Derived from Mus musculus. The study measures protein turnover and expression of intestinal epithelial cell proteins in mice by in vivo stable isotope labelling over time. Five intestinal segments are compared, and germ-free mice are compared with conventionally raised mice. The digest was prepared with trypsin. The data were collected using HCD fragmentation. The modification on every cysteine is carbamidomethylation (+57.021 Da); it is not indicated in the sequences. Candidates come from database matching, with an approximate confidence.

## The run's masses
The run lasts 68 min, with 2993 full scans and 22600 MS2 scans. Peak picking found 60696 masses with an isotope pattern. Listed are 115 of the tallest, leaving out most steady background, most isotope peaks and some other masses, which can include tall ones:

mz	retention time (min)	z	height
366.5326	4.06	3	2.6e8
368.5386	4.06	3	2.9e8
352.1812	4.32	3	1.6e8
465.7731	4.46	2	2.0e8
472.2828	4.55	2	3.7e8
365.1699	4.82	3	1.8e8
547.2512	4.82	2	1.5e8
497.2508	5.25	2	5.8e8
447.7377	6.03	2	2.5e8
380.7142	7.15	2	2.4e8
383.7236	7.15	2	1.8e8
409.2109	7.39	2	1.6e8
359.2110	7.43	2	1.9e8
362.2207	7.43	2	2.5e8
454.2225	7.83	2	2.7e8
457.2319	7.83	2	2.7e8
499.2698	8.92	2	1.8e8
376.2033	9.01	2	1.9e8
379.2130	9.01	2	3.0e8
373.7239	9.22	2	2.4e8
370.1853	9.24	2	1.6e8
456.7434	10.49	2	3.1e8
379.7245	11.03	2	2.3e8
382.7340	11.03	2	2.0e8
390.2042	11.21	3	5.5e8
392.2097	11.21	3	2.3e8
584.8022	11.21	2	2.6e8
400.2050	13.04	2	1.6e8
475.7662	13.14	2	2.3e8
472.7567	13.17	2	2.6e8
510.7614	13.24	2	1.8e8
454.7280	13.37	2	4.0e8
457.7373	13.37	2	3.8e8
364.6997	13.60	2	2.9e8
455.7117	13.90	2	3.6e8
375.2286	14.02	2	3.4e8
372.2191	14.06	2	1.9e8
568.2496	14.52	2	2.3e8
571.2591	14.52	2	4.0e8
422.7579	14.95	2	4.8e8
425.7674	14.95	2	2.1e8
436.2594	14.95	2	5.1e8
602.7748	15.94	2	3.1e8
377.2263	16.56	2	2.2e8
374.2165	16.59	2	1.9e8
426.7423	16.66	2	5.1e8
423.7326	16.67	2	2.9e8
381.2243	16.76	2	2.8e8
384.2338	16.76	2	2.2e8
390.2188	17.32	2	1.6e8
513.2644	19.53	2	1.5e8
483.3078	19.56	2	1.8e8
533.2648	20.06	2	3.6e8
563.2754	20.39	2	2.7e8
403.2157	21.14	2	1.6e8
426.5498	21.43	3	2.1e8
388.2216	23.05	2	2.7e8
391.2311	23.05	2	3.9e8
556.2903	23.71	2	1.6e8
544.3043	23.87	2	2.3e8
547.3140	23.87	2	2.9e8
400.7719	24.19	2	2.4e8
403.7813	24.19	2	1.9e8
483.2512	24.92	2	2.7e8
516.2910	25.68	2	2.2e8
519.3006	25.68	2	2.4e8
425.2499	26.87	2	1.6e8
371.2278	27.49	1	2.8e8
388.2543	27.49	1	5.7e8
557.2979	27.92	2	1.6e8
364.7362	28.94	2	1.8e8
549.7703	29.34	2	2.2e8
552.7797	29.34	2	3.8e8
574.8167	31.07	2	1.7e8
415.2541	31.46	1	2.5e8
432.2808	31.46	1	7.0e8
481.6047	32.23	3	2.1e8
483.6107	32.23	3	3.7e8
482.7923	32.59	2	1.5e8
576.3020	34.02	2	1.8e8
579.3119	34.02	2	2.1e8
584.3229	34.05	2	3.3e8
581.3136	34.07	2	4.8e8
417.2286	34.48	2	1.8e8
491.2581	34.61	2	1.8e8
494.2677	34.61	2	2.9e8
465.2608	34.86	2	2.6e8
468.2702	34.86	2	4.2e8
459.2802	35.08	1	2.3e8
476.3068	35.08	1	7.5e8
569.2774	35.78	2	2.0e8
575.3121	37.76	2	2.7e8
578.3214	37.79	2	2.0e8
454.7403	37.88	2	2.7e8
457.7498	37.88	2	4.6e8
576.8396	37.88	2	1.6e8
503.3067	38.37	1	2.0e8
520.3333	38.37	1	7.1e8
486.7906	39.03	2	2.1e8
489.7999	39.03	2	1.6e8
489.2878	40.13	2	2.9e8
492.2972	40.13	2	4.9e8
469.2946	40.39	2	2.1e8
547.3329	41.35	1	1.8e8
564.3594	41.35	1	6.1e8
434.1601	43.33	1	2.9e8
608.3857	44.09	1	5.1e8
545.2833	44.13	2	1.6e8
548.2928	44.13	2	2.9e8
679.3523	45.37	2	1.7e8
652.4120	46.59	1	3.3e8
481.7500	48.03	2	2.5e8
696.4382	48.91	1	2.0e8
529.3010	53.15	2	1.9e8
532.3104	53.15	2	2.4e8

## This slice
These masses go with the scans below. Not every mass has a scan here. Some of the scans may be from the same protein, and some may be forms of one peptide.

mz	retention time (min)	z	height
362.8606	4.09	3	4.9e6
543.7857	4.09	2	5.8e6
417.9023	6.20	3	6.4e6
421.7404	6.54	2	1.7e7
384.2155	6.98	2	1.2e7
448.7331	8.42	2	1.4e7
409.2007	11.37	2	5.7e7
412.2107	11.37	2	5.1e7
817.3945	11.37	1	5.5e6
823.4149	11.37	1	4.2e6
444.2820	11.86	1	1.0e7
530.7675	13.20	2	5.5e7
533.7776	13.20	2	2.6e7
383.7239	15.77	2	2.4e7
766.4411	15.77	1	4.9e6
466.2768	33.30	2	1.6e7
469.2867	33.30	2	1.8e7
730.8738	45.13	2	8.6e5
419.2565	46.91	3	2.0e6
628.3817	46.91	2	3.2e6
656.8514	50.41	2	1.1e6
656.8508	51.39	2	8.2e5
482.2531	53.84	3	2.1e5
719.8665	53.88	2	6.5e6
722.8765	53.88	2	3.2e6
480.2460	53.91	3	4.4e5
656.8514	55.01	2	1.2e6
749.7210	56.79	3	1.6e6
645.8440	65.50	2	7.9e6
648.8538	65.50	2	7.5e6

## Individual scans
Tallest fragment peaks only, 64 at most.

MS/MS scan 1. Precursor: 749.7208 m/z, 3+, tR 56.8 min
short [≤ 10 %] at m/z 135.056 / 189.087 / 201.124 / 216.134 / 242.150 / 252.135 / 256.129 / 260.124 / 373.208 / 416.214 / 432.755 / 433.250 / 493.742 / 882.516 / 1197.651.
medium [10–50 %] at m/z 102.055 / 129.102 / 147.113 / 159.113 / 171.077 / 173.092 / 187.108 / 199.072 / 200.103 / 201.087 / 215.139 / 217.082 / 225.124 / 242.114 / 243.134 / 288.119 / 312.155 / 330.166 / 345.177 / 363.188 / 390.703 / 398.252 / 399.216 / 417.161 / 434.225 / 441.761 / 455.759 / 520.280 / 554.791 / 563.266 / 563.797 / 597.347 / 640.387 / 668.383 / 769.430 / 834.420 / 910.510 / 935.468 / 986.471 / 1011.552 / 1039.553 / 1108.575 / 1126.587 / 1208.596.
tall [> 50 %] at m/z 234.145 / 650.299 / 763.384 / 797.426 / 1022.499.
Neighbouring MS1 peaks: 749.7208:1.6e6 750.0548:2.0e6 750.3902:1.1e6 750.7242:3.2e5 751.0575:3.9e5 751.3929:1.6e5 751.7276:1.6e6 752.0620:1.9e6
Fragment annotation: 797.426 (b7), 650.299 (y6), 1022.499 (y10), 763.384 (y7), 234.145 (y2), 834.420 (y8), 434.225 (y4), 1039.553 (b9), 1108.575 (b10-H2O), 102.055 (imm. E), 910.510 (b8), 935.468 (y9), 201.087 (int. AE), 312.155 (int. LES-H2O), 399.216 (b7^2), 159.113 (int. SV-CO), 243.134 (int. EL), 668.383 (b6), 597.347 (b5), 554.791 (b10-H2O^2), 199.072 (int. ES-H2O), 288.119 (int. SEA), 1126.587 (b10), 345.177 (y3-H2O), 242.114 (int. STA-H2O), 171.077 (int. ST-H2O), 215.139 (int. EL-CO), 563.266 (y5), 147.113 (y1), 187.108 (int. SV), 455.759 (b8^2), 769.430 (a7), 129.102 (y1-H2O), 363.188 (y3), 173.092 (y3-H2O^2), 217.082 (int. ES), 398.252 (b3), 200.103 (int. AQ), 390.703 (b7-NH3^2), 330.166 (int. LES), 640.387 (a6), 417.161 (int. SEAE), 520.280 (b9^2), 563.797 (b10^2), 225.124 (b2-NH3), 1208.596 (y12), 1011.552 (a9), 882.516 (a8), 260.124 (int. STA), 416.214 (y4-H2O), 189.087 (int. ST), 242.150 (b2), 201.124 (int. LS), 216.134 (y2-H2O), 373.208 (int. STAL)
Best candidate: LQRAQAELESVSTALSEAESK
Confidence in the match: 99%
Also possible: n/a
Source protein: Myosin-14 (Myh14, Q6URW6)

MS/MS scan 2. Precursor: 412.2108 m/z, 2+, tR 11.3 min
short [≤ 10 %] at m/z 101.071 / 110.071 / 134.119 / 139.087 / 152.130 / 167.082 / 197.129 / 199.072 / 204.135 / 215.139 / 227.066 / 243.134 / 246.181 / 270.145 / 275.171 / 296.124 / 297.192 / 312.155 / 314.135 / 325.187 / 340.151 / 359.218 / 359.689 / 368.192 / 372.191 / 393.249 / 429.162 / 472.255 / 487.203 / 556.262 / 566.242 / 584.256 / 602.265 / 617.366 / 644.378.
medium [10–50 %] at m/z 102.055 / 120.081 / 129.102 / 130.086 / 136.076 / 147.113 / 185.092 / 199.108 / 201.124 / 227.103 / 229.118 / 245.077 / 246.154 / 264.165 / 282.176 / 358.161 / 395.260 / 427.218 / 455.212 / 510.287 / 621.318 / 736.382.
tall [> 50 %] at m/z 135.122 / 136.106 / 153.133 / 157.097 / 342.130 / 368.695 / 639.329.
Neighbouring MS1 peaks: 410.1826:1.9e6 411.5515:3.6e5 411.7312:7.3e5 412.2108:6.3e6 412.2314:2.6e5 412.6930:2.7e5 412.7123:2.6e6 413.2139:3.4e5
Fragment annotation: 368.695 (y6^2), 157.097 (a2), 153.133 (y1), 639.329 (y5), 135.122 (y1-H2O), 342.130 (int. PED), 136.106 (y1-NH3), 510.287 (y4), 264.165 (y2-H2O), 199.108 (int. PE-CO), 395.260 (y3), 185.092 (b2), 282.176 (y2), 621.318 (y5-H2O), 227.103 (int. PE), 102.055 (imm. E), 245.077 (int. ED), 736.382 (y6), 455.212 (int. PEDL), 358.161 (int. EDL), 201.124 (int. DL-CO), 229.118 (int. DL), 243.134 (int. LE), 340.151 (int. EDL-H2O), 359.689 (y6-H2O^2), 584.256 (int. PEDLE), 429.162 (b4), 227.066 (int. ED-H2O), 167.082 (b2-H2O), 296.124 (b3-H2O), 487.203 (int. EDLE), 215.139 (int. LE-CO), 314.135 (b3)
Best candidate: SPEDLEK[Label:13C(6)]
Confidence in the match: 99%
Also possible: n/a
Source protein: Glucose-6-phosphate isomerase (Gpi, P06745) (or a close relative)

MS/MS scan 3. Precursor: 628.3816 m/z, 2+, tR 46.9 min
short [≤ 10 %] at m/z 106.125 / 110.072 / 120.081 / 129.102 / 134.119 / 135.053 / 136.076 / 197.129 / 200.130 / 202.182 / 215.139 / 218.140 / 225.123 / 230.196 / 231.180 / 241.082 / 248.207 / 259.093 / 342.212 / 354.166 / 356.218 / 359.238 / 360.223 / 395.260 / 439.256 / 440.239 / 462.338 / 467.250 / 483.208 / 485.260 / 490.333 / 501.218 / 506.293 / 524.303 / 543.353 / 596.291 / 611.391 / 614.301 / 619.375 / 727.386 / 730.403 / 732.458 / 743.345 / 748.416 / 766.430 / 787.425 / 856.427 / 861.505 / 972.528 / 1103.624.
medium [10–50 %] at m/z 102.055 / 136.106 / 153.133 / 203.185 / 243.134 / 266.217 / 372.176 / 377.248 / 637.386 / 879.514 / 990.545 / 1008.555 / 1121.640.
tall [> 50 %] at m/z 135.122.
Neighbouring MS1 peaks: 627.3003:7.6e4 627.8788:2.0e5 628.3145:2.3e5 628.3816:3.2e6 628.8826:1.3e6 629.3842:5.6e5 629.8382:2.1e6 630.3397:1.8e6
Fragment annotation: 135.122 (y1-H2O), 243.134 (int. LE), 1008.555 (y8), 153.133 (y1), 266.217 (y2), 1121.640 (y9), 372.176 (int. ELE), 136.106 (y1-NH3), 990.545 (b8), 377.248 (b3), 879.514 (y7), 637.386 (y5), 102.055 (imm. E), 485.260 (int. LELE), 215.139 (int. LE-CO), 354.166 (int. ELE-H2O), 524.303 (y4), 861.505 (b7), 248.207 (b2), 766.430 (y6), 395.260 (y3), 230.196 (b2-H2O), 259.093 (int. EE), 359.238 (b3-H2O), 501.218 (int. ELEE), 356.218 (int. LEL), 732.458 (b6), 490.333 (b4), 225.123 (int. LE-H2O), 506.293 (y4-H2O), 619.375 (b5), 231.180 (b2-NH3), 972.528 (b8-H2O), 241.082 (int. EE-H2O), 748.416 (y6-H2O), 1103.624 (b9), 462.338 (a4), 360.223 (b3-NH3)
Best candidate: K[Label:13C(6)]LELELEELK[Label:13C(6)]
Confidence in the match: 99%
Also possible: n/a
Source protein: Myosin-14 (Myh14, Q6URW6)

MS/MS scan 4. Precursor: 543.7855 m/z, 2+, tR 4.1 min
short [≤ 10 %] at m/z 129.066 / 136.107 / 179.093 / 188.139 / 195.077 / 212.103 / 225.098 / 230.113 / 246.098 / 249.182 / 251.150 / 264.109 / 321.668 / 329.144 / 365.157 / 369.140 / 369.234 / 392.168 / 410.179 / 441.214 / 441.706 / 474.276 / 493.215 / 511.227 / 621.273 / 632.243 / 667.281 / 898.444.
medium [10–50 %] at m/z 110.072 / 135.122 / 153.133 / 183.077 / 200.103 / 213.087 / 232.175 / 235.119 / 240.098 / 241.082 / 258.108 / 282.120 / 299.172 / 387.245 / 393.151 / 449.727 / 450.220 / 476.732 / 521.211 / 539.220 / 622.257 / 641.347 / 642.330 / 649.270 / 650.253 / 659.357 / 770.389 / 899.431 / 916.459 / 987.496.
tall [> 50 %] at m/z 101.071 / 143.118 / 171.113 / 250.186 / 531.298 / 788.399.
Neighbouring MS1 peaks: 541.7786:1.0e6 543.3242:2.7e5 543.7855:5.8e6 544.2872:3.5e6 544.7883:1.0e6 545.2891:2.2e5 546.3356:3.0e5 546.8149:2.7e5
Fragment annotation: 250.186 (y2), 143.118 (a2), 101.071 (imm. Q), 788.399 (y7), 531.298 (y5), 171.113 (b2), 110.072 (imm. H), 200.103 (int. AQ), 449.727 (y8-H2O^2), 642.330 (y6-NH3), 899.431 (y8-NH3), 659.357 (y6), 232.175 (y2-H2O), 258.108 (int. QE), 450.220 (y8-NH3^2), 987.496 (y9), 135.122 (y1-H2O), 916.459 (y8), 770.389 (y7-H2O), 153.133 (y1), 282.120 (int. GSH), 299.172 (b3), 641.347 (y6-H2O), 240.098 (int. QE-H2O), 387.245 (y3), 235.119 (int. HP), 410.179 (int. QGSH), 474.276 (y4), 898.444 (y8-H2O), 136.107 (y1-NH3), 329.144 (int. AQE), 321.668 (y6-NH3^2), 225.098 (int. SH), 369.234 (y3-H2O), 230.113 (int. QE-CO), 264.109 (int. GSH-H2O)
Best candidate: VAQEQGSHPK[Label:13C(6)]
Confidence in the match: 99%
Also possible: n/a
Source protein: Myosin-14 (Myh14, Q6URW6)

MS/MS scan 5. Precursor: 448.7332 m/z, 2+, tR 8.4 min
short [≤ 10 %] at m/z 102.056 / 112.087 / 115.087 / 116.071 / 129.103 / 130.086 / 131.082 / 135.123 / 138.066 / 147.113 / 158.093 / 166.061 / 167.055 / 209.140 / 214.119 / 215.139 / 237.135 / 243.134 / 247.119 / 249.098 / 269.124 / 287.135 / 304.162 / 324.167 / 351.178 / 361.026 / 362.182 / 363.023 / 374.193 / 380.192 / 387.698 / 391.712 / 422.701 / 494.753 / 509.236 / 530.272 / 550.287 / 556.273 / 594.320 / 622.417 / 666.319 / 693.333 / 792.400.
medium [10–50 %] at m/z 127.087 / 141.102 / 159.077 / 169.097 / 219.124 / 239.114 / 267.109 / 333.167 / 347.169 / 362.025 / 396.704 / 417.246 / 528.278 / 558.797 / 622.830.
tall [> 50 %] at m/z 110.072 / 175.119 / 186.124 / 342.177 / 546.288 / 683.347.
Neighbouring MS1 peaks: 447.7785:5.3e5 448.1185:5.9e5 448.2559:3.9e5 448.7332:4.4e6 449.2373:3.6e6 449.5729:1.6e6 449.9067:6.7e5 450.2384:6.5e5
Fragment annotation: 342.177 (y5^2), 683.347 (y5), 110.072 (imm. H), 546.288 (y4), 186.124 (a2), 175.119 (y1), 417.246 (y3), 267.109 (int. HE), 528.278 (y4-H2O), 333.167 (b3-H2O), 239.114 (int. HE-CO), 237.135 (int. VH), 666.319 (y5-NH3), 249.098 (int. HE-H2O), 362.182 (int. HEL-H2O), 351.178 (b3), 112.087 (imm. R-NH3), 304.162 (y2), 380.192 (int. HEL), 158.093 (y1-NH3), 509.236 (int. HELE), 287.135 (y2-NH3), 214.119 (b2), 215.139 (int. EL-CO), 102.056 (imm. E), 243.134 (int. EL), 391.712 (y6^2), 209.140 (int. VH-CO)
Best candidate: NVHELER
Confidence in the match: 99%
Also possible: n/a
Source protein: Myosin-14 (Myh14, Q6URW6)

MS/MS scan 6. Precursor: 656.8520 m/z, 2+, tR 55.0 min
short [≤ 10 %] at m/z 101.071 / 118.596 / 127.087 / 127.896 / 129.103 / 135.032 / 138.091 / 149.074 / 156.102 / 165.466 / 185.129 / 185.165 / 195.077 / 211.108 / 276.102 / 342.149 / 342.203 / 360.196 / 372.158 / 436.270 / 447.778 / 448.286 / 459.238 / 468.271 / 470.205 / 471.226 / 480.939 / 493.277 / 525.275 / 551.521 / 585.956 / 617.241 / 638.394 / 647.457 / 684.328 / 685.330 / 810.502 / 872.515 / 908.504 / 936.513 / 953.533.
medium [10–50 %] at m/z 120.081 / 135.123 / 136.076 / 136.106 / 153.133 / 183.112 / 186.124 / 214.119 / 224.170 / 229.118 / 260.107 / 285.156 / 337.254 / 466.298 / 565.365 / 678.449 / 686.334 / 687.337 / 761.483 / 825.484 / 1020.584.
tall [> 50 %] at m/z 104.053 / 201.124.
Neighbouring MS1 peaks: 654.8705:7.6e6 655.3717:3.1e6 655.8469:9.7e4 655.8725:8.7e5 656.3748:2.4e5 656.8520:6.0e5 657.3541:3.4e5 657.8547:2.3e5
Fragment annotation: 201.124 (a2), 104.053 (imm. M), 153.133 (y1), 229.118 (b2), 224.170 (y2), 466.298 (y4), 260.107 (int. MQ), 337.254 (y3), 136.106 (y1-NH3), 678.449 (y6), 135.123 (y1-H2O), 761.483 (y7-CH4SO), 565.365 (y5), 825.484 (y7), 1020.584 (y9-CH4SO), 936.513 (y8-NH3), 448.286 (y4-H2O), 468.271 (y8-H2O^2), 617.241 (b5-H2O), 342.203 (int. LVE), 101.071 (imm. Q), 211.108 (b2-H2O), 470.205 (b4-H2O), 185.129 (int. LA), 360.196 (int. M[Oxidation]LV), 342.149 (b3-H2O), 276.102 (int. QM[Oxidation])
Best candidate: EVMQM[Oxidation]LVELAK[Label:13C(6)]
Confidence in the match: 99%
Also possible: n/a
Source protein: Glucose-6-phosphate isomerase (Gpi, P06745)

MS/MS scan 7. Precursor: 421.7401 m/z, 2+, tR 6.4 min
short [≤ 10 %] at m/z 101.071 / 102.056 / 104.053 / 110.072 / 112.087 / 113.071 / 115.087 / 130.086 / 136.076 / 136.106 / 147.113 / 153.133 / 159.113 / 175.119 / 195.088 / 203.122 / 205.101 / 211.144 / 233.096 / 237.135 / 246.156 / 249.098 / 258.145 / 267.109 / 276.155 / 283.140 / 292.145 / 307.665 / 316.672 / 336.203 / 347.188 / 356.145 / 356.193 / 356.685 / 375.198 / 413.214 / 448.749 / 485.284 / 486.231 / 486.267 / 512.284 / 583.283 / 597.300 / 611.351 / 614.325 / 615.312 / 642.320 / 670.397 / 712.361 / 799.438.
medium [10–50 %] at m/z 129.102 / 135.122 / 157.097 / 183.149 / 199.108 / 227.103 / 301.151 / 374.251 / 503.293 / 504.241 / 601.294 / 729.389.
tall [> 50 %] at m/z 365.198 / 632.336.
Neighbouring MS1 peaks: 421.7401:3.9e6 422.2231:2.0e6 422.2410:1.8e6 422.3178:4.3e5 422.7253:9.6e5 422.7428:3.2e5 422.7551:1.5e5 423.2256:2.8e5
Fragment annotation: 365.198 (y6^2), 632.336 (y5), 503.293 (y4), 729.389 (y6), 199.108 (int. PE-CO), 374.251 (y3), 227.103 (int. PE), 129.102 (y1-H2O), 183.149 (a2), 147.113 (y1), 614.325 (y5-H2O), 356.193 (y6-H2O^2), 486.231 (int. EEAR), 130.086 (y1-NH3), 211.144 (b2), 356.145 (int. PEE), 583.283 (int. PEEAR), 102.056 (imm. E), 307.665 (y5-H2O^2), 356.685 (y6-NH3^2), 615.312 (y5-NH3), 485.284 (y4-H2O), 712.361 (y6-NH3), 486.267 (y4-NH3), 112.087 (imm. R-NH3), 316.672 (y5^2)
Best candidate: LPEEARK
Confidence in the match: 99%
Also possible: n/a
Source protein: Glucose-6-phosphate isomerase (Gpi, P06745)

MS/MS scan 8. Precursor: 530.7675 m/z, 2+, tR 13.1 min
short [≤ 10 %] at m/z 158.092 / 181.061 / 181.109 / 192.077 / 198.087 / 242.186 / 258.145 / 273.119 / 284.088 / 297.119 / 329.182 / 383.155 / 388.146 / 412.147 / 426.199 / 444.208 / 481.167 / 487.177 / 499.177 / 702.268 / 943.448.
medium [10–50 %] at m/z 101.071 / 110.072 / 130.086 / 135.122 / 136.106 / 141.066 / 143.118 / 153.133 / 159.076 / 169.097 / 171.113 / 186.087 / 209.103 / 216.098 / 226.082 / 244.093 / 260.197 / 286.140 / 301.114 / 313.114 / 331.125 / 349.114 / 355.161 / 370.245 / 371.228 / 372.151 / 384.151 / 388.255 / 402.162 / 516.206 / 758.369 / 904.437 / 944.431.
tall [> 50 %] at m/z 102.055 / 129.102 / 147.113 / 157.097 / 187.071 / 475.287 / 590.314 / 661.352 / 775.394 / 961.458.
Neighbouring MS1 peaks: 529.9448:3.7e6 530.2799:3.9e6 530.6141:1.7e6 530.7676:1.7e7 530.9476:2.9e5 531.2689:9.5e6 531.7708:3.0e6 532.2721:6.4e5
Fragment annotation: 475.287 (y4), 157.097 (b2), 961.458 (y9), 590.314 (y5), 775.394 (y7), 129.102 (a2), 102.055 (imm. E), 661.352 (y6), 147.113 (y1), 187.071 (int. GE), 260.197 (y2), 216.098 (int. SQ), 159.076 (int. GE-CO), 301.114 (int. GEN), 130.086 (y1-NH3), 186.087 (int. NA), 226.082 (int. EN-H2O), 101.071 (imm. Q), 758.369 (y7-NH3), 904.437 (y8), 371.228 (y3-NH3), 331.125 (int. DSQ), 944.431 (y9-NH3), 388.255 (y3), 370.245 (y3-H2O), 372.151 (int. GENA), 244.093 (int. EN), 402.162 (int. ADSQ), 286.140 (b3), 313.114 (int. DSQ-H2O), 158.092 (int. NA-CO), 258.145 (a3), 383.155 (b4-NH3), 329.182 (int. SQI), 198.087 (int. SQ-H2O), 943.448 (y9-H2O), 242.186 (y2-H2O), 444.208 (y8-NH3^2), 388.146 (int. NADS)
Best candidate: VGENADSQIK
Confidence in the match: 99%
Also possible: n/a
Source protein: Histone H1.0 (H1-0, P10922)

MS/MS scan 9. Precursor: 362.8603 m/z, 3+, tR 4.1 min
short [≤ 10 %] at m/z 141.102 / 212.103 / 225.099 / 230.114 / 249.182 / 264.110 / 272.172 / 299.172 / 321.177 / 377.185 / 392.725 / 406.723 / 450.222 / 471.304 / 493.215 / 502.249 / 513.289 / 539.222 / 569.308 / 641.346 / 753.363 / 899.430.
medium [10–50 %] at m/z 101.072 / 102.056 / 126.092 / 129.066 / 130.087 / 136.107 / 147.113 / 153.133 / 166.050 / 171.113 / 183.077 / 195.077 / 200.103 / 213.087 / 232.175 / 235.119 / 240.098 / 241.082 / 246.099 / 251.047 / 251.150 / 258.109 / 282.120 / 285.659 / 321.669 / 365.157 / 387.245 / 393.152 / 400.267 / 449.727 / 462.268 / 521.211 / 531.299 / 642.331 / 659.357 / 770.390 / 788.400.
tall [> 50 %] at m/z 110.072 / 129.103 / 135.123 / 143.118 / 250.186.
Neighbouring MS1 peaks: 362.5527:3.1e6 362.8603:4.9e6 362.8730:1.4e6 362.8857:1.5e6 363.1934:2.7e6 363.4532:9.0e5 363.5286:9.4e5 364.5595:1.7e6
Same neutral mass as scan 4, at another charge and at about the same time. Recurring here: scan 4's b2, b3, y1, y2, y3, y5, y6 and y7.
Fragment annotation: 250.186 (y2), 110.072 (imm. H), 143.118 (a2), 135.123 (y1-H2O), 531.299 (y5), 101.072 (imm. Q), 200.103 (int. AQ), 171.113 (b2), 642.331 (y6-NH3), 788.400 (y7), 153.133 (y1), 232.175 (y2-H2O), 282.120 (int. GSH), 240.098 (int. QE-H2O), 102.056 (imm. E), 258.109 (int. QE), 136.107 (y1-NH3), 235.119 (int. HP), 387.245 (y3), 770.390 (y7-H2O), 449.727 (y8-H2O^2), 659.357 (y6), 321.669 (y6-NH3^2), 450.222 (y8-NH3^2), 264.110 (int. GSH-H2O), 230.114 (int. QE-CO), 321.177 (y6-H2O^2), 225.099 (int. SH), 641.346 (y6-H2O), 299.172 (b3), 899.430 (y8-NH3), 513.289 (y5-H2O)
Best candidate: VAQEQGSHPK[Label:13C(6)]
Confidence in the match: 99%
Also possible: n/a
Source protein: Myosin-14 (Myh14, Q6URW6)

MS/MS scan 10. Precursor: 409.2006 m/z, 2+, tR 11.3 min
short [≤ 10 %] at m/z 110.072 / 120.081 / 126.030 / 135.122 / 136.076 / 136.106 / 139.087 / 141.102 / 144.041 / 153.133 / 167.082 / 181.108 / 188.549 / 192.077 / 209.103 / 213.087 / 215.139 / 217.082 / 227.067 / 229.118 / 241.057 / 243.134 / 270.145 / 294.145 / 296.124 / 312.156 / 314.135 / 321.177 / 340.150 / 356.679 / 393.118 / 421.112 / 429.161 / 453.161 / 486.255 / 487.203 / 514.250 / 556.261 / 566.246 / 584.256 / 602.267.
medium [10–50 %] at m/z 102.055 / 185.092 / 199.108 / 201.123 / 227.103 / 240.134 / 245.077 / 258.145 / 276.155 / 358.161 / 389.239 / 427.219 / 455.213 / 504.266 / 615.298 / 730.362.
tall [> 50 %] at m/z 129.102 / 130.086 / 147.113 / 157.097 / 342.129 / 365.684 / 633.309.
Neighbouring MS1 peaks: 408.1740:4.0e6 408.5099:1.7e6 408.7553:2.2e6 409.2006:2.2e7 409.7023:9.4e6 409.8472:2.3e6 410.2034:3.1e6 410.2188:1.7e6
Relative to scan 2, the neutral mass is about 6.02 Da lighter. The peaks in common include scan 2's b2, b3 and b4. Moved by the same mass: scan 2's y1 to 147.113, y2 to 276.155, y3 to 389.239, y4 to 504.266, y5 to 633.309.
Fragment annotation: 365.684 (y6^2), 157.097 (a2), 147.113 (y1), 633.309 (y5), 342.129 (int. PED), 129.102 (y1-H2O), 130.086 (y1-NH3), 504.266 (y4), 258.145 (y2-H2O), 389.239 (y3), 185.092 (b2), 199.108 (int. PE-CO), 276.155 (y2), 615.298 (y5-H2O), 227.103 (int. PE), 102.055 (imm. E), 730.362 (y6), 245.077 (int. ED), 455.213 (int. PEDL), 358.161 (int. EDL), 201.123 (int. DL-CO), 584.256 (int. PEDLE), 429.161 (b4), 229.118 (int. DL), 243.134 (int. LE), 356.679 (y6-H2O^2), 340.150 (int. EDL-H2O), 296.124 (b3-H2O), 314.135 (b3), 215.139 (int. LE-CO), 227.067 (int. ED-H2O), 487.203 (int. EDLE), 167.082 (b2-H2O), 217.082 (int. ED-CO), 486.255 (y4-H2O)
Best candidate: SPEDLEK
Confidence in the match: 99%
Also possible: n/a
Source protein: Glucose-6-phosphate isomerase (Gpi, P06745) (or a close relative)

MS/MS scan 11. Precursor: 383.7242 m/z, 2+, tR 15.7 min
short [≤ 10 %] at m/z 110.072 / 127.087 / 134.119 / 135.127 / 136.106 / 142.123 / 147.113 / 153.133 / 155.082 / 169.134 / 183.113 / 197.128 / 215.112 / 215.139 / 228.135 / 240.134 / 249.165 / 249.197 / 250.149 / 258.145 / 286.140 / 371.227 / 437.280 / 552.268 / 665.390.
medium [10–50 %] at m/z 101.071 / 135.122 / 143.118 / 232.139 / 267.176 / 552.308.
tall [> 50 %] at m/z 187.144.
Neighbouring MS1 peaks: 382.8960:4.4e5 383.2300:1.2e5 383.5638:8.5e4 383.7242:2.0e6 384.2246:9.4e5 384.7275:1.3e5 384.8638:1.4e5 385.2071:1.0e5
Fragment annotation: 187.144 (a2), 135.122 (y1-H2O), 267.176 (y2), 552.308 (y5), 250.149 (y2-NH3), 437.280 (y4), 286.140 (int. LDG), 153.133 (y1), 215.139 (b2), 136.106 (y1-NH3), 249.165 (y2-H2O), 197.128 (b2-H2O), 228.135 (int. LN), 665.390 (y6)
Best candidate: TLDGLNK[Label:13C(6)]
Confidence in the match: 99%
Also possible: n/a
Source protein: Aldo-keto reductase family 1 member C13 (Akr1c13, Q8VC28)

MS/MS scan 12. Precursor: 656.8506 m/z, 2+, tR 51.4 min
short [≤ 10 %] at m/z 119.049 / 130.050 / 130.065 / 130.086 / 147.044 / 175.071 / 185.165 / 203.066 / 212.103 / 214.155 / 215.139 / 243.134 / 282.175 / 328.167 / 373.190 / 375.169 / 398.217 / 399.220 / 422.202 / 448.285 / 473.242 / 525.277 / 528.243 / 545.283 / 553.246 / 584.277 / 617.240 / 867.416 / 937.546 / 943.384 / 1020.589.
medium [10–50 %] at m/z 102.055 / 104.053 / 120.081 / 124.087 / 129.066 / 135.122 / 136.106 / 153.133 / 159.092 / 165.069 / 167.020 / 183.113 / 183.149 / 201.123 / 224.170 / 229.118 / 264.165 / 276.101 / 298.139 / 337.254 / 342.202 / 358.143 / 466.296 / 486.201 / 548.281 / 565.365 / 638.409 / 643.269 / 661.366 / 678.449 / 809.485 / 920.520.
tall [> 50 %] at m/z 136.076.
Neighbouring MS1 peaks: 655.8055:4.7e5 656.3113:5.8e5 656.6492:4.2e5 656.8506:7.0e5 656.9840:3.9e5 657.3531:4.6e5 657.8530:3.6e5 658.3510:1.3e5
The same precursor as scan 6, but 4 min earlier. A modification may sit on another residue here, which would move the fragments between the two sites. Shared peaks include that scan's b2, y1, y2, y3, y4, y5 and y6.
Fragment annotation: 153.133 (y1), 135.122 (y1-H2O), 201.123 (a2), 358.143 (b3-H2O), 224.170 (y2), 678.449 (y6), 486.201 (b4-H2O), 276.101 (int. M[Oxidation]Q), 466.296 (y4), 136.106 (y1-NH3), 337.254 (y3), 229.118 (b2), 565.365 (y5), 809.485 (y7), 342.202 (int. LVE), 102.055 (a1), 920.520 (y8-NH3), 104.053 (imm. M), 215.139 (int. EL-CO), 448.285 (y4-H2O), 937.546 (y8), 373.190 (int. QML), 375.169 (int. VM[Oxidation]Q), 473.242 (int. MLVE), 243.134 (int. EL), 617.240 (b5-H2O), 1020.589 (y9-CH4SO)
Best candidate: EVM[Oxidation]QMLVELAK[Label:13C(6)]
Confidence in the match: 99%
Also possible: n/a
Source protein: Glucose-6-phosphate isomerase (Gpi, P06745)

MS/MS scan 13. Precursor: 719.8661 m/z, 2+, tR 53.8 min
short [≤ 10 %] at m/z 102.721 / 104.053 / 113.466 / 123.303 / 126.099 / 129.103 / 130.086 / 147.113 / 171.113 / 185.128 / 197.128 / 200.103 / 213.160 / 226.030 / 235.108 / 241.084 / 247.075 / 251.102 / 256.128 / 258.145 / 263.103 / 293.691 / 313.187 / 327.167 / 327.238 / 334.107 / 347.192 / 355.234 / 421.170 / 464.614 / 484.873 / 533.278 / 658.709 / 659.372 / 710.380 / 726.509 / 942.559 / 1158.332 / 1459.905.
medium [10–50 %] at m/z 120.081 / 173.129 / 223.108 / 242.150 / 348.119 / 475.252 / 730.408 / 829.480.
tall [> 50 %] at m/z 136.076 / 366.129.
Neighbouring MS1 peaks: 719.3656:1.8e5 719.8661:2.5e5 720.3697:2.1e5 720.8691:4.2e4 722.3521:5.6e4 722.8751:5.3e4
Fragment annotation: 136.076 (imm. Y), 366.129 (b3), 829.480 (y8), 730.408 (y7), 348.119 (b3-H2O), 223.108 (a2), 475.252 (y4), 242.150 (int. IQ), 104.053 (imm. M), 147.113 (y1), 347.192 (y3), 251.102 (b2), 313.187 (int. AIQ), 334.107 (int. SDM), 659.372 (y6), 129.103 (y1-H2O), 200.103 (int. QA), 247.075 (int. DM), 171.113 (int. VA), 355.234 (int. IVAA), 258.145 (y2-H2O), 942.559 (y9), 213.160 (int. IV), 130.086 (y1-NH3), 185.128 (int. AI)
Best candidate: YSDMIVAAIQAEK
Confidence in the match: 99%
Also possible: n/a
Source protein: Histone H1.0 (H1-0, P10922)

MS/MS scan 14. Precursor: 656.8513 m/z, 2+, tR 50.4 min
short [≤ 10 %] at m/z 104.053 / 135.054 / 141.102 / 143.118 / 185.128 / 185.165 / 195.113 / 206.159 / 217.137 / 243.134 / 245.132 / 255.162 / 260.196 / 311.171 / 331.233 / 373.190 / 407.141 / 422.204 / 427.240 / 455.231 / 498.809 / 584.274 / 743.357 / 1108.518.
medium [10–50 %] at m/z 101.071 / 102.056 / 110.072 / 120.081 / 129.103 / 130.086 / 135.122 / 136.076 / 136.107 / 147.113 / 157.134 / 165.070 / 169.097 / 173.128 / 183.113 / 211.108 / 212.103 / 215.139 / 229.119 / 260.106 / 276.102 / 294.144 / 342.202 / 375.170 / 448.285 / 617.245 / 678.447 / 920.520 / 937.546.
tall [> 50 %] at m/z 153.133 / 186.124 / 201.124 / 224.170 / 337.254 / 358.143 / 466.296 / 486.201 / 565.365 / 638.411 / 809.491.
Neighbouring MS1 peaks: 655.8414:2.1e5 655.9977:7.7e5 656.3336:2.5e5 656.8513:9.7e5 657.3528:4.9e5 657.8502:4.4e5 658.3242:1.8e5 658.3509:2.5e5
Same precursor as scan 6, but 5 min earlier. A modification may sit on another residue here, which would move the fragments between the two sites. Recurring here: that scan's b2, y1, y2, y3, y4, y5 and y6.
Fragment annotation: 358.143 (b3-H2O), 201.124 (a2), 153.133 (y1), 224.170 (y2), 466.296 (y4), 565.365 (y5), 809.491 (y7), 486.201 (b4-H2O), 337.254 (y3), 678.447 (y6), 229.119 (b2), 135.122 (y1-H2O), 276.102 (int. M[Oxidation]Q), 920.520 (y8-NH3), 375.170 (int. VM[Oxidation]Q), 342.202 (int. LVE), 136.107 (y1-NH3), 448.285 (y4-H2O), 211.108 (b2-H2O), 101.071 (imm. Q), 617.245 (b5-H2O), 937.546 (y8), 102.056 (a1), 260.106 (int. QM), 215.139 (int. EL-CO), 157.134 (int. LA-CO), 407.141 (int. M[Oxidation]QM), 185.128 (int. LA), 373.190 (int. QML), 217.137 (int. ML-CO), 245.132 (int. ML), 104.053 (imm. M), 206.159 (y2-H2O), 243.134 (int. EL)
Best candidate: EVM[Oxidation]QMLVELAK[Label:13C(6)]
Confidence in the match: 99%
Also possible: n/a
Source protein: Glucose-6-phosphate isomerase (Gpi, P06745)

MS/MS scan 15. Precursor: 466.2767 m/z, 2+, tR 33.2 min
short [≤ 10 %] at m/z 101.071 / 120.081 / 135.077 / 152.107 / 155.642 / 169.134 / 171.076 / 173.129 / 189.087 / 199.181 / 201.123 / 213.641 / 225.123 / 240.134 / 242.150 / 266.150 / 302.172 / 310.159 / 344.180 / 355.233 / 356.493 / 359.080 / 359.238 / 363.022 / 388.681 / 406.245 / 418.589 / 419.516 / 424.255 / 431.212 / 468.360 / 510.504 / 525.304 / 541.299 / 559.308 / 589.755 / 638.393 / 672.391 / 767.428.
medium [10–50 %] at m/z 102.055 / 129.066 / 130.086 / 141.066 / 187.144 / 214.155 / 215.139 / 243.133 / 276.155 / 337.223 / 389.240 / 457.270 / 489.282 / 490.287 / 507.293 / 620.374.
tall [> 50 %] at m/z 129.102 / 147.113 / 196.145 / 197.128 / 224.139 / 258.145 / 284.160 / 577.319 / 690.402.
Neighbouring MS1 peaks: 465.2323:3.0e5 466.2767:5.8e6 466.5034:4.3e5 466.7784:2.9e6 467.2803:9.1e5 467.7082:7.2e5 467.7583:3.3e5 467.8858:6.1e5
Fragment annotation: 197.128 (int. TL-H2O), 577.319 (y5), 258.145 (y2-H2O), 129.102 (y1-H2O), 147.113 (y1), 224.139 (b2-H2O), 284.160 (int. LST-H2O), 690.402 (y6), 130.086 (y1-NH3), 276.155 (y2), 214.155 (a2), 389.240 (y3), 490.287 (y4), 102.055 (imm. E), 337.223 (b3-H2O), 215.139 (int. TL), 457.270 (precursor-H2O^2), 243.133 (int. LE), 187.144 (int. TL-CO), 171.076 (int. ST-H2O), 525.304 (b5-H2O), 101.071 (a1), 767.428 (b7-H2O), 225.123 (b2-NH3), 302.172 (int. LST), 173.129 (int. LS-CO), 189.087 (int. ST), 431.212 (int. STLE), 201.123 (int. LS), 344.180 (int. TLE), 424.255 (b4-H2O), 638.393 (b6-H2O), 242.150 (b2), 672.391 (y6-H2O), 559.308 (y5-H2O), 355.233 (b3)
Best candidate: QLLSTLEK
Confidence in the match: 99%
Also possible: n/a
Source protein: Myosin-14 (Myh14, Q6URW6)

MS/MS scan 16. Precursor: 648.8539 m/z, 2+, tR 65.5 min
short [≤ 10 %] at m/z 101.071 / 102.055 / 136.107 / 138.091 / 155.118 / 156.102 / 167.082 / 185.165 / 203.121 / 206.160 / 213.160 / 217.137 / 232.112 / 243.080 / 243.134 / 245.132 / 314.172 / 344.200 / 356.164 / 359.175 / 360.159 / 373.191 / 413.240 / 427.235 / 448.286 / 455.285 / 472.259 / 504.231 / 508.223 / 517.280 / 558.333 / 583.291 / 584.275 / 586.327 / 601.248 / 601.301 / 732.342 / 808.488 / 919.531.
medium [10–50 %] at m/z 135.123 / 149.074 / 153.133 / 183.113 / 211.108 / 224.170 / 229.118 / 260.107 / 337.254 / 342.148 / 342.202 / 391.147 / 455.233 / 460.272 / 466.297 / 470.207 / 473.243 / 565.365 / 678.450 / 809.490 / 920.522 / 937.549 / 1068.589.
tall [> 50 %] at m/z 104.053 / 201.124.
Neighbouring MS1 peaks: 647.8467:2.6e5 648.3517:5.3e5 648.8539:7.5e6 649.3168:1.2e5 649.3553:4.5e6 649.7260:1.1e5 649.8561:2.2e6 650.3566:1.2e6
Relative to scan 12, the neutral mass is about 15.99 Da lighter. The peaks in common include scan 12's y1, y2, y3, y4, y5, y6, y7 and y8.
Fragment annotation: 201.124 (a2), 104.053 (imm. M), 260.107 (int. MQ), 229.118 (b2), 809.490 (y7), 678.450 (y6), 466.297 (y4), 565.365 (y5), 337.254 (y3), 920.522 (y8-NH3), 224.170 (y2), 342.202 (int. LVE), 342.148 (b3-H2O), 153.133 (y1), 1068.589 (y9), 937.549 (y8), 211.108 (b2-H2O), 460.272 (y8-H2O^2), 470.207 (b4-H2O), 391.147 (int. MQM), 135.123 (y1-H2O), 473.243 (int. MLVE), 245.132 (int. ML), 448.286 (y4-H2O), 101.071 (imm. Q), 359.175 (int. VMQ), 136.107 (y1-NH3), 373.191 (int. QML), 344.200 (int. MLV), 213.160 (int. LV), 102.055 (a1), 504.231 (int. MQML), 455.285 (int. LVEL), 185.165 (int. LV-CO), 413.240 (int. VELA), 601.248 (b5-H2O), 206.160 (y2-H2O), 732.342 (b6), 232.112 (int. MQ-CO), 217.137 (int. ML-CO), 243.134 (int. EL), 919.531 (y8-H2O), 472.259 (int. QMLV), 360.159 (b3), 314.172 (int. ELA)
Best candidate: EVMQMLVELAK[Label:13C(6)]
Confidence in the match: 99%
Also possible: n/a
Source protein: Glucose-6-phosphate isomerase (Gpi, P06745)

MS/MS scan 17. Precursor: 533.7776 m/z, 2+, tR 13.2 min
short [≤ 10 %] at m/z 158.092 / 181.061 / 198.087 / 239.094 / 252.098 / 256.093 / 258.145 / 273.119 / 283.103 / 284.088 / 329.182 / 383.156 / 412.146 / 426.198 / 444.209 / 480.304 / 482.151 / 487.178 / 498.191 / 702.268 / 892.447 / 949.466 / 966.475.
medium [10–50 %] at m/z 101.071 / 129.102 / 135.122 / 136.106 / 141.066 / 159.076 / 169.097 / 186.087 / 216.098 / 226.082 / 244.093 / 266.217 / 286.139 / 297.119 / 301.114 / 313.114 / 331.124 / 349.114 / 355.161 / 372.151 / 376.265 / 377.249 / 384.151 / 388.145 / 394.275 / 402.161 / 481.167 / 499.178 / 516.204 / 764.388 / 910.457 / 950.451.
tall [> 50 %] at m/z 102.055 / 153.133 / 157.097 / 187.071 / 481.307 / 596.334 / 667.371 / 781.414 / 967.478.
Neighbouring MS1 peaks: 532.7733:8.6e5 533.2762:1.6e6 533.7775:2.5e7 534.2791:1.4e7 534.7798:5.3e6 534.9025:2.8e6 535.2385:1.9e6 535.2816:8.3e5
Relative to scan 8, this peptide measures about 6.02 Da heavier. The peaks in common include that scan's b2 and b3. Shifted by that mass: that scan's y1 to 153.133, y2 to 266.217, y3 to 394.275, y4 to 481.307, y5 to 596.334.
Fragment annotation: 481.307 (y4), 967.478 (y9), 157.097 (b2), 596.334 (y5), 781.414 (y7), 102.055 (imm. E), 667.371 (y6), 153.133 (y1), 187.071 (int. GE), 266.217 (y2), 216.098 (int. SQ), 129.102 (a2), 301.114 (int. GEN), 159.076 (int. GE-CO), 136.106 (y1-NH3), 186.087 (int. NA), 135.122 (y1-H2O), 226.082 (int. EN-H2O), 101.071 (imm. Q), 331.124 (int. DSQ), 764.388 (y7-NH3), 910.457 (y8), 377.249 (y3-NH3), 286.139 (b3), 950.451 (y9-NH3), 376.265 (y3-H2O), 394.275 (y3), 313.114 (int. DSQ-H2O), 372.151 (int. GENA), 402.161 (int. ADSQ), 388.145 (int. NADS), 244.093 (int. EN), 383.156 (b4-NH3), 198.087 (int. SQ-H2O), 949.466 (y9-H2O), 158.092 (int. NA-CO), 329.182 (int. SQI), 444.209 (int. DSQI), 258.145 (a3), 283.103 (int. GEN-H2O), 892.447 (y8-H2O)
Best candidate: VGENADSQIK[Label:13C(6)]
Confidence in the match: 99%
Also possible: n/a
Source protein: Histone H1.0 (H1-0, P10922)

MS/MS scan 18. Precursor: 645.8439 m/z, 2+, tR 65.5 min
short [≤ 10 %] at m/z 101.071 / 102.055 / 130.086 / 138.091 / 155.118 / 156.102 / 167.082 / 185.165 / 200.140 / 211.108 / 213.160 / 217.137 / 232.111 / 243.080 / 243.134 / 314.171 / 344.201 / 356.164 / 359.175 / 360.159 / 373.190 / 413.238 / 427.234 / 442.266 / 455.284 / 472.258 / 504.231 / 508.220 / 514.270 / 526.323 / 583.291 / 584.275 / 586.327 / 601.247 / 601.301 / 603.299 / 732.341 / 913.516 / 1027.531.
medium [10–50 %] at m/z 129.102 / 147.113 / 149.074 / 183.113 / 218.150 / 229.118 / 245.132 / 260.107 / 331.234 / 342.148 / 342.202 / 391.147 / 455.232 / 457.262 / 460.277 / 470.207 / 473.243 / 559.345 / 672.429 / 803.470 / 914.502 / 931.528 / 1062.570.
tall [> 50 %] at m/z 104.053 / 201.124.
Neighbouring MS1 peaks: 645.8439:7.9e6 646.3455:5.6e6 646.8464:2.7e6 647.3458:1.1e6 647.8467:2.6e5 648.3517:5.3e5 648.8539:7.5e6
Against scan 16, this peptide measures about 6.02 Da lighter. The peaks in common include that scan's b2, b3 and b6. Moved by the same mass: scan 16's y1 to 147.113, y2 to 218.150, y3 to 331.234, y4 to 460.277, y5 to 559.345.
Fragment annotation: 201.124 (a2), 104.053 (imm. M), 260.107 (int. MQ), 229.118 (b2), 803.470 (y7), 672.429 (y6), 460.277 (y4), 559.345 (y5), 914.502 (y8-NH3), 331.234 (y3), 218.150 (y2), 342.202 (int. LVE), 1062.570 (y9), 342.148 (b3-H2O), 147.113 (y1), 931.528 (y8), 391.147 (int. MQM), 129.102 (y1-H2O), 473.243 (int. MLVE), 457.262 (y8-H2O^2), 470.207 (b4-H2O), 245.132 (int. ML), 211.108 (b2-H2O), 442.266 (y4-H2O), 101.071 (imm. Q), 373.190 (int. QML), 213.160 (int. LV), 359.175 (int. VMQ), 344.201 (int. MLV), 130.086 (y1-NH3), 102.055 (a1), 455.284 (int. LVEL), 185.165 (int. LV-CO), 601.247 (b5-H2O), 200.140 (y2-H2O), 217.137 (int. ML-CO), 243.134 (int. EL), 732.341 (b6), 360.159 (b3), 232.111 (int. MQ-CO), 504.231 (int. MQML), 413.238 (int. VELA), 913.516 (y8-H2O), 314.171 (int. ELA), 472.258 (int. QMLV)
Best candidate: EVMQMLVELAK
Confidence in the match: 99%
Also possible: n/a
Source protein: Glucose-6-phosphate isomerase (Gpi, P06745)

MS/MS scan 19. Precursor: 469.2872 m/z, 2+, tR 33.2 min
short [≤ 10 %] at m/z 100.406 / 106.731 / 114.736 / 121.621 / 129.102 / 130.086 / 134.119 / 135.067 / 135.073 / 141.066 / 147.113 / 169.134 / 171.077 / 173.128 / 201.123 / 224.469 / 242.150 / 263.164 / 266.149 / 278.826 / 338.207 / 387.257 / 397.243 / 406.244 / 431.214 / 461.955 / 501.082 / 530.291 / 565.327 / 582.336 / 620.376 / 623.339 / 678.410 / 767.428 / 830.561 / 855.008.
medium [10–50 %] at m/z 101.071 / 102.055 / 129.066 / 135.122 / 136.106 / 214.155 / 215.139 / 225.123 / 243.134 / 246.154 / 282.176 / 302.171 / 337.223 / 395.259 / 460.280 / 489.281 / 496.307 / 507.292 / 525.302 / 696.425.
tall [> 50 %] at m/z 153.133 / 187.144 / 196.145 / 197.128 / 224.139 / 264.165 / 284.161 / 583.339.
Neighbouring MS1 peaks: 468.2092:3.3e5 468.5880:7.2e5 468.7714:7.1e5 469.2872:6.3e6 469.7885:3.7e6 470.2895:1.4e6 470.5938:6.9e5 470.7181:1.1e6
Compared with scan 15, the neutral mass is about 6.02 Da heavier. Recurring here: that scan's b2. Shifted by that mass: scan 15's y1 to 153.133, y2 to 282.176, y3 to 395.259, y4 to 496.307, y5 to 583.339.
Fragment annotation: 197.128 (int. TL-H2O), 583.339 (y5), 153.133 (y1), 264.165 (y2-H2O), 187.144 (int. TL-CO), 284.161 (int. LST-H2O), 224.139 (b2-H2O), 136.106 (y1-NH3), 696.425 (y6), 214.155 (a2), 135.122 (y1-H2O), 282.176 (y2), 496.307 (y4), 215.139 (int. TL), 460.280 (precursor-H2O^2), 395.259 (y3), 337.223 (b3-H2O), 102.055 (imm. E), 101.071 (a1), 243.134 (int. LE), 225.123 (b2-NH3), 302.171 (int. LST), 525.302 (b5-H2O), 201.123 (int. LS), 431.214 (int. STLE), 338.207 (b3-NH3), 565.327 (y5-H2O), 242.150 (b2), 678.410 (y6-H2O), 767.428 (b7-H2O), 173.128 (int. LS-CO)
Best candidate: QLLSTLEK[Label:13C(6)]
Confidence in the match: 99%
Also possible: n/a
Source protein: Myosin-14 (Myh14, Q6URW6)

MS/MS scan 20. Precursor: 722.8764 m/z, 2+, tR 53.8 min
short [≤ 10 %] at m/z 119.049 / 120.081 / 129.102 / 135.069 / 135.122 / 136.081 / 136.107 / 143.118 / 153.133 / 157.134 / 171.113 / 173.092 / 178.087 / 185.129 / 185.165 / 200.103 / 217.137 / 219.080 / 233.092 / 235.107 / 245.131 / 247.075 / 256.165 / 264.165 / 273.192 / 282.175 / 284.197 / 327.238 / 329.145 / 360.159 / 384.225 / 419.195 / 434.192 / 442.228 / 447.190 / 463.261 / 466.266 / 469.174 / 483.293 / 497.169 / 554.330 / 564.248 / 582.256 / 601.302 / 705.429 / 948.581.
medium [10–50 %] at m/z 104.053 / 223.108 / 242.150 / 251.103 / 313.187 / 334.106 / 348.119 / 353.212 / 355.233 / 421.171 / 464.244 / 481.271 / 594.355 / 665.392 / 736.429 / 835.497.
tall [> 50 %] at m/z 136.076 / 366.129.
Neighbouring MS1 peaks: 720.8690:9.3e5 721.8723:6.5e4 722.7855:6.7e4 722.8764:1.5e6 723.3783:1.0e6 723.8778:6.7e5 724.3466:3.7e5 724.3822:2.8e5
Compared with scan 13, the neutral mass is about 6.02 Da heavier. Recurring here: scan 13's b2 and b3. Moved by the same mass: that scan's y1 to 153.133, y3 to 353.212, y4 to 481.271, y6 to 665.392, y7 to 736.429.
Fragment annotation: 136.076 (imm. Y), 366.129 (b3), 835.497 (y8), 348.119 (b3-H2O), 736.429 (y7), 242.150 (int. IQ), 223.108 (a2), 481.271 (y4), 334.106 (int. SDM), 353.212 (y3), 665.392 (y6), 464.244 (y4-NH3), 594.355 (y5), 104.053 (imm. M), 313.187 (int. AIQ), 251.103 (b2), 355.233 (int. IVAA), 247.075 (int. DM), 153.133 (y1), 463.261 (y4-H2O), 497.169 (b4), 948.581 (y9), 135.122 (y1-H2O), 219.080 (int. DM-CO), 447.190 (int. SDMI), 245.131 (int. MI), 233.092 (b2-H2O), 217.137 (int. MI-CO), 469.174 (a4), 171.113 (int. VA), 360.159 (int. DMI), 282.175 (y2), 157.134 (int. AI-CO), 284.197 (int. IVA), 384.225 (int. AAIQ), 136.107 (y1-NH3), 200.103 (int. QA), 329.145 (int. QAE), 143.118 (int. VA-CO), 264.165 (y2-H2O), 256.165 (int. AAI), 185.129 (int. AI), 442.228 (int. IQAE)
Best candidate: YSDMIVAAIQAEK[Label:13C(6)]
Confidence in the match: 99%
Also possible: n/a
Source protein: Histone H1.0 (H1-0, P10922)

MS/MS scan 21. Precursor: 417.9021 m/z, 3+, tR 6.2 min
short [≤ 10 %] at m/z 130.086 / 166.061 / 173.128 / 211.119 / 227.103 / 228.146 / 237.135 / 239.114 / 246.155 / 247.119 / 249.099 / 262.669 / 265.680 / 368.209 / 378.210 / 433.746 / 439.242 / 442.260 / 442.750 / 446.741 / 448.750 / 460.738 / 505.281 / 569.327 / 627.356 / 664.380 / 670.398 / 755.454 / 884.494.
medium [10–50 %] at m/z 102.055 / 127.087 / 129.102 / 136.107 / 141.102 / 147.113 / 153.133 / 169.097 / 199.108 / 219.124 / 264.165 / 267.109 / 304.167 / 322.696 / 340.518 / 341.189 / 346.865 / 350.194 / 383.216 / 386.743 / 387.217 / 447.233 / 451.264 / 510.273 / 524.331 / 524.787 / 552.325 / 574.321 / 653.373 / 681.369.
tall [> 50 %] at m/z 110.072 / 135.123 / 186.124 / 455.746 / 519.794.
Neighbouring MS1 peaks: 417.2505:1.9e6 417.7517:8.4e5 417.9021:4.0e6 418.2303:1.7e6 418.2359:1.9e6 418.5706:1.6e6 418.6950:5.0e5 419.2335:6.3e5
Fragment annotation: 186.124 (a2), 519.794 (y8^2), 110.072 (imm. H), 346.865 (y8^3), 451.264 (y7^2), 129.102 (y1-H2O), 386.743 (y6^2), 102.055 (imm. E), 147.113 (y1), 442.750 (y7-NH3^2), 755.454 (y6-NH3), 442.260 (y7-H2O^2), 884.494 (y7-NH3), 569.327 (y9^2), 265.680 (y4^2), 130.086 (y1-NH3)
Best candidate: NVHELERARK
Confidence in the match: 99%
Also possible: n/a
Source protein: Myosin-14 (Myh14, Q6URW6)

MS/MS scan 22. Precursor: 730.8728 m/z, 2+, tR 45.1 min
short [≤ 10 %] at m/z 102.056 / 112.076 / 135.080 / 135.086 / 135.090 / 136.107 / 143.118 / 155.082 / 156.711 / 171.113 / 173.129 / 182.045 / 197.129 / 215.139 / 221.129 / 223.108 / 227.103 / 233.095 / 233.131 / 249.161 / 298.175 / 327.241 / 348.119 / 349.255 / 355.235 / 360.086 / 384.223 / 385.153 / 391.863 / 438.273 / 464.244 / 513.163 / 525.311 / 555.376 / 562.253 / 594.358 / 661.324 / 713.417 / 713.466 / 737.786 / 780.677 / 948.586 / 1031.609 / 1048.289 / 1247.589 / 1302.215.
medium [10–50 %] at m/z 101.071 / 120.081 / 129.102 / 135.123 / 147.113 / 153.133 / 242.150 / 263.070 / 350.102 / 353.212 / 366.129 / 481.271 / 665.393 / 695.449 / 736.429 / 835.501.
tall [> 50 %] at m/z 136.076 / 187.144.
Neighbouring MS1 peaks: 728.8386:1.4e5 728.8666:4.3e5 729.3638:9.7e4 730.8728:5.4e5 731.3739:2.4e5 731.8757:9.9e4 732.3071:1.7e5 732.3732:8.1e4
Relative to scan 20, the neutral mass is about 15.99 Da heavier. Recurring here: scan 20's y1, y3, y4, y5, y6, y7, y8 and y9. Shifted by that mass: scan 20's b4 to 513.163.
Fragment annotation: 136.076 (imm. Y), 835.501 (y8), 736.429 (y7), 263.070 (int. DM[Oxidation]), 153.133 (y1), 366.129 (b3), 665.393 (y6), 481.271 (y4), 242.150 (int. IQ), 353.212 (y3), 135.123 (y1-H2O), 101.071 (imm. Q), 350.102 (int. SDM[Oxidation]), 948.586 (y9), 594.358 (y5), 348.119 (b3-H2O), 102.056 (imm. E), 562.253 (b5-CH4SO), 143.118 (int. VA-CO), 355.235 (int. IVAA), 513.163 (b4), 223.108 (a2), 171.113 (int. VA), 464.244 (y4-NH3), 136.107 (y1-NH3), 384.223 (int. AAIQ), 233.095 (b2-H2O)
Best candidate: YSDM[Oxidation]IVAAIQAEK[Label:13C(6)]
Confidence in the match: 99%
Also possible: n/a
Source protein: Histone H1.0 (H1-0, P10922)

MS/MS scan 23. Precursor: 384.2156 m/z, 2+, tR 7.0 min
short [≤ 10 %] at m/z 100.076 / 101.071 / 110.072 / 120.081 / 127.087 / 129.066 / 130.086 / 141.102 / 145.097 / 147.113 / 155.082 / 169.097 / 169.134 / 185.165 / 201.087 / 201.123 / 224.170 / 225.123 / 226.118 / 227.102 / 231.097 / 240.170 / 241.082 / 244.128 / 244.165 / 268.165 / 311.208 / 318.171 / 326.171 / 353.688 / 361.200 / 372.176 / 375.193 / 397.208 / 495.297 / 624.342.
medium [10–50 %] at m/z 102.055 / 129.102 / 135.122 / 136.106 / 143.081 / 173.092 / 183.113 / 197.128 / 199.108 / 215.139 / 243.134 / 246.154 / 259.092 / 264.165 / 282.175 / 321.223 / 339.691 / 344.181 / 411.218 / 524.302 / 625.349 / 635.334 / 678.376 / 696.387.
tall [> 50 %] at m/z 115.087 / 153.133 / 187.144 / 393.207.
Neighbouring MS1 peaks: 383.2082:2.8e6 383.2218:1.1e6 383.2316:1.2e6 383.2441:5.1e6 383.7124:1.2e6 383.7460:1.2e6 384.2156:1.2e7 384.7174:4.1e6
Fragment annotation: 115.087 (a2), 393.207 (y3-H2O), 187.144 (int. TL-CO), 153.133 (y1), 143.081 (b2), 135.122 (y1-H2O), 264.165 (y2-H2O), 282.175 (y2), 625.349 (y5), 215.139 (int. TL), 524.302 (y4), 136.106 (y1-NH3), 411.218 (y3), 197.128 (int. TL-H2O), 696.387 (y6), 344.181 (int. TLE), 243.134 (int. LE), 678.376 (y6-H2O), 339.691 (y6-H2O^2), 102.055 (imm. E), 173.092 (int. AT), 259.092 (int. EE), 145.097 (int. AT-CO), 226.118 (b3-H2O), 244.128 (b3), 241.082 (int. EE-H2O), 372.176 (int. LEE), 225.123 (int. LE-H2O), 155.082 (int. AT-H2O), 326.171 (int. TLE-H2O), 231.097 (int. EE-CO)
Best candidate: AATLEEK[Label:13C(6)]
Confidence in the match: 99%
Also possible: n/a
Source protein: Myosin-14 (Myh14, Q6URW6)

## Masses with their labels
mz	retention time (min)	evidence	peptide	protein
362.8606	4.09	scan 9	VAQEQGSHPK[Label:13C(6)]	Myh14
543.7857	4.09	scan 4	VAQEQGSHPK[Label:13C(6)]	Myh14
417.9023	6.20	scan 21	NVHELERARK	Myh14
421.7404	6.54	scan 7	LPEEARK	Gpi
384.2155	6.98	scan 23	AATLEEK[Label:13C(6)]	Myh14
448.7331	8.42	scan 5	NVHELER	Myh14
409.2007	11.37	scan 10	SPEDLEK	Gpi (or a close relative)
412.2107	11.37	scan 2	SPEDLEK[Label:13C(6)]	Gpi (or a close relative)
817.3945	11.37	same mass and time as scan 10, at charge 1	SPEDLEK	Gpi (or a close relative)
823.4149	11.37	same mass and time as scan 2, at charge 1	SPEDLEK[Label:13C(6)]	Gpi (or a close relative)
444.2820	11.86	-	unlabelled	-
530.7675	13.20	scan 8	VGENADSQIK	H1-0
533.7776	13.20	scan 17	VGENADSQIK[Label:13C(6)]	H1-0
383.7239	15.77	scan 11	TLDGLNK[Label:13C(6)]	Akr1c13
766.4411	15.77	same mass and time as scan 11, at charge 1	TLDGLNK[Label:13C(6)]	Akr1c13
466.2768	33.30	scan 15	QLLSTLEK	Myh14
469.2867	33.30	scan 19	QLLSTLEK[Label:13C(6)]	Myh14
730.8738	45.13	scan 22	YSDM[Oxidation]IVAAIQAEK[Label:13C(6)]	H1-0
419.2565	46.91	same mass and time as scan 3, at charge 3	K[Label:13C(6)]LELELEELK[Label:13C(6)]	Myh14
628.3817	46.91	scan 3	K[Label:13C(6)]LELELEELK[Label:13C(6)]	Myh14
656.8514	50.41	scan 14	EVM[Oxidation]QMLVELAK[Label:13C(6)]	Gpi
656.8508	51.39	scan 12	EVM[Oxidation]QMLVELAK[Label:13C(6)]	Gpi
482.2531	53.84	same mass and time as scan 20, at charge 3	YSDMIVAAIQAEK[Label:13C(6)]	H1-0
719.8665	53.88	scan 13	YSDMIVAAIQAEK	H1-0
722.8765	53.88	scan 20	YSDMIVAAIQAEK[Label:13C(6)]	H1-0
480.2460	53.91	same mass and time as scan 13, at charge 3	YSDMIVAAIQAEK	H1-0
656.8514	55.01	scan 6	EVMQM[Oxidation]LVELAK[Label:13C(6)]	Gpi
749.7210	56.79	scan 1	LQRAQAELESVSTALSEAESK	Myh14
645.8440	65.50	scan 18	EVMQMLVELAK	Gpi
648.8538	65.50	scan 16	EVMQMLVELAK[Label:13C(6)]	Gpi

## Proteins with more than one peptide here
- Scans 1, 3, 4, 5, 9, 15, 19, 21 and 23: 7 peptides of Myosin-14 (Myh14, Q6URW6). These scans cover residues 576-585, 1303-1323, 1462-1469, 1547-1556, 1642-1651 and 1746-1752 of its 2000 residues.
- Scans 2, 6, 7, 10, 12, 14, 16 and 18: 3 peptides of Glucose-6-phosphate isomerase (Gpi, P06745). These scans cover residues 63-73, 441-447 and 455-461 of its 558 residues. 1 of the peptides could also come from a close relative.
- Scans 8, 13, 17, 20 and 22: 2 peptides of Histone H1.0 (H1-0, P10922). These scans cover residues 28-40 and 60-69 of its 194 residues.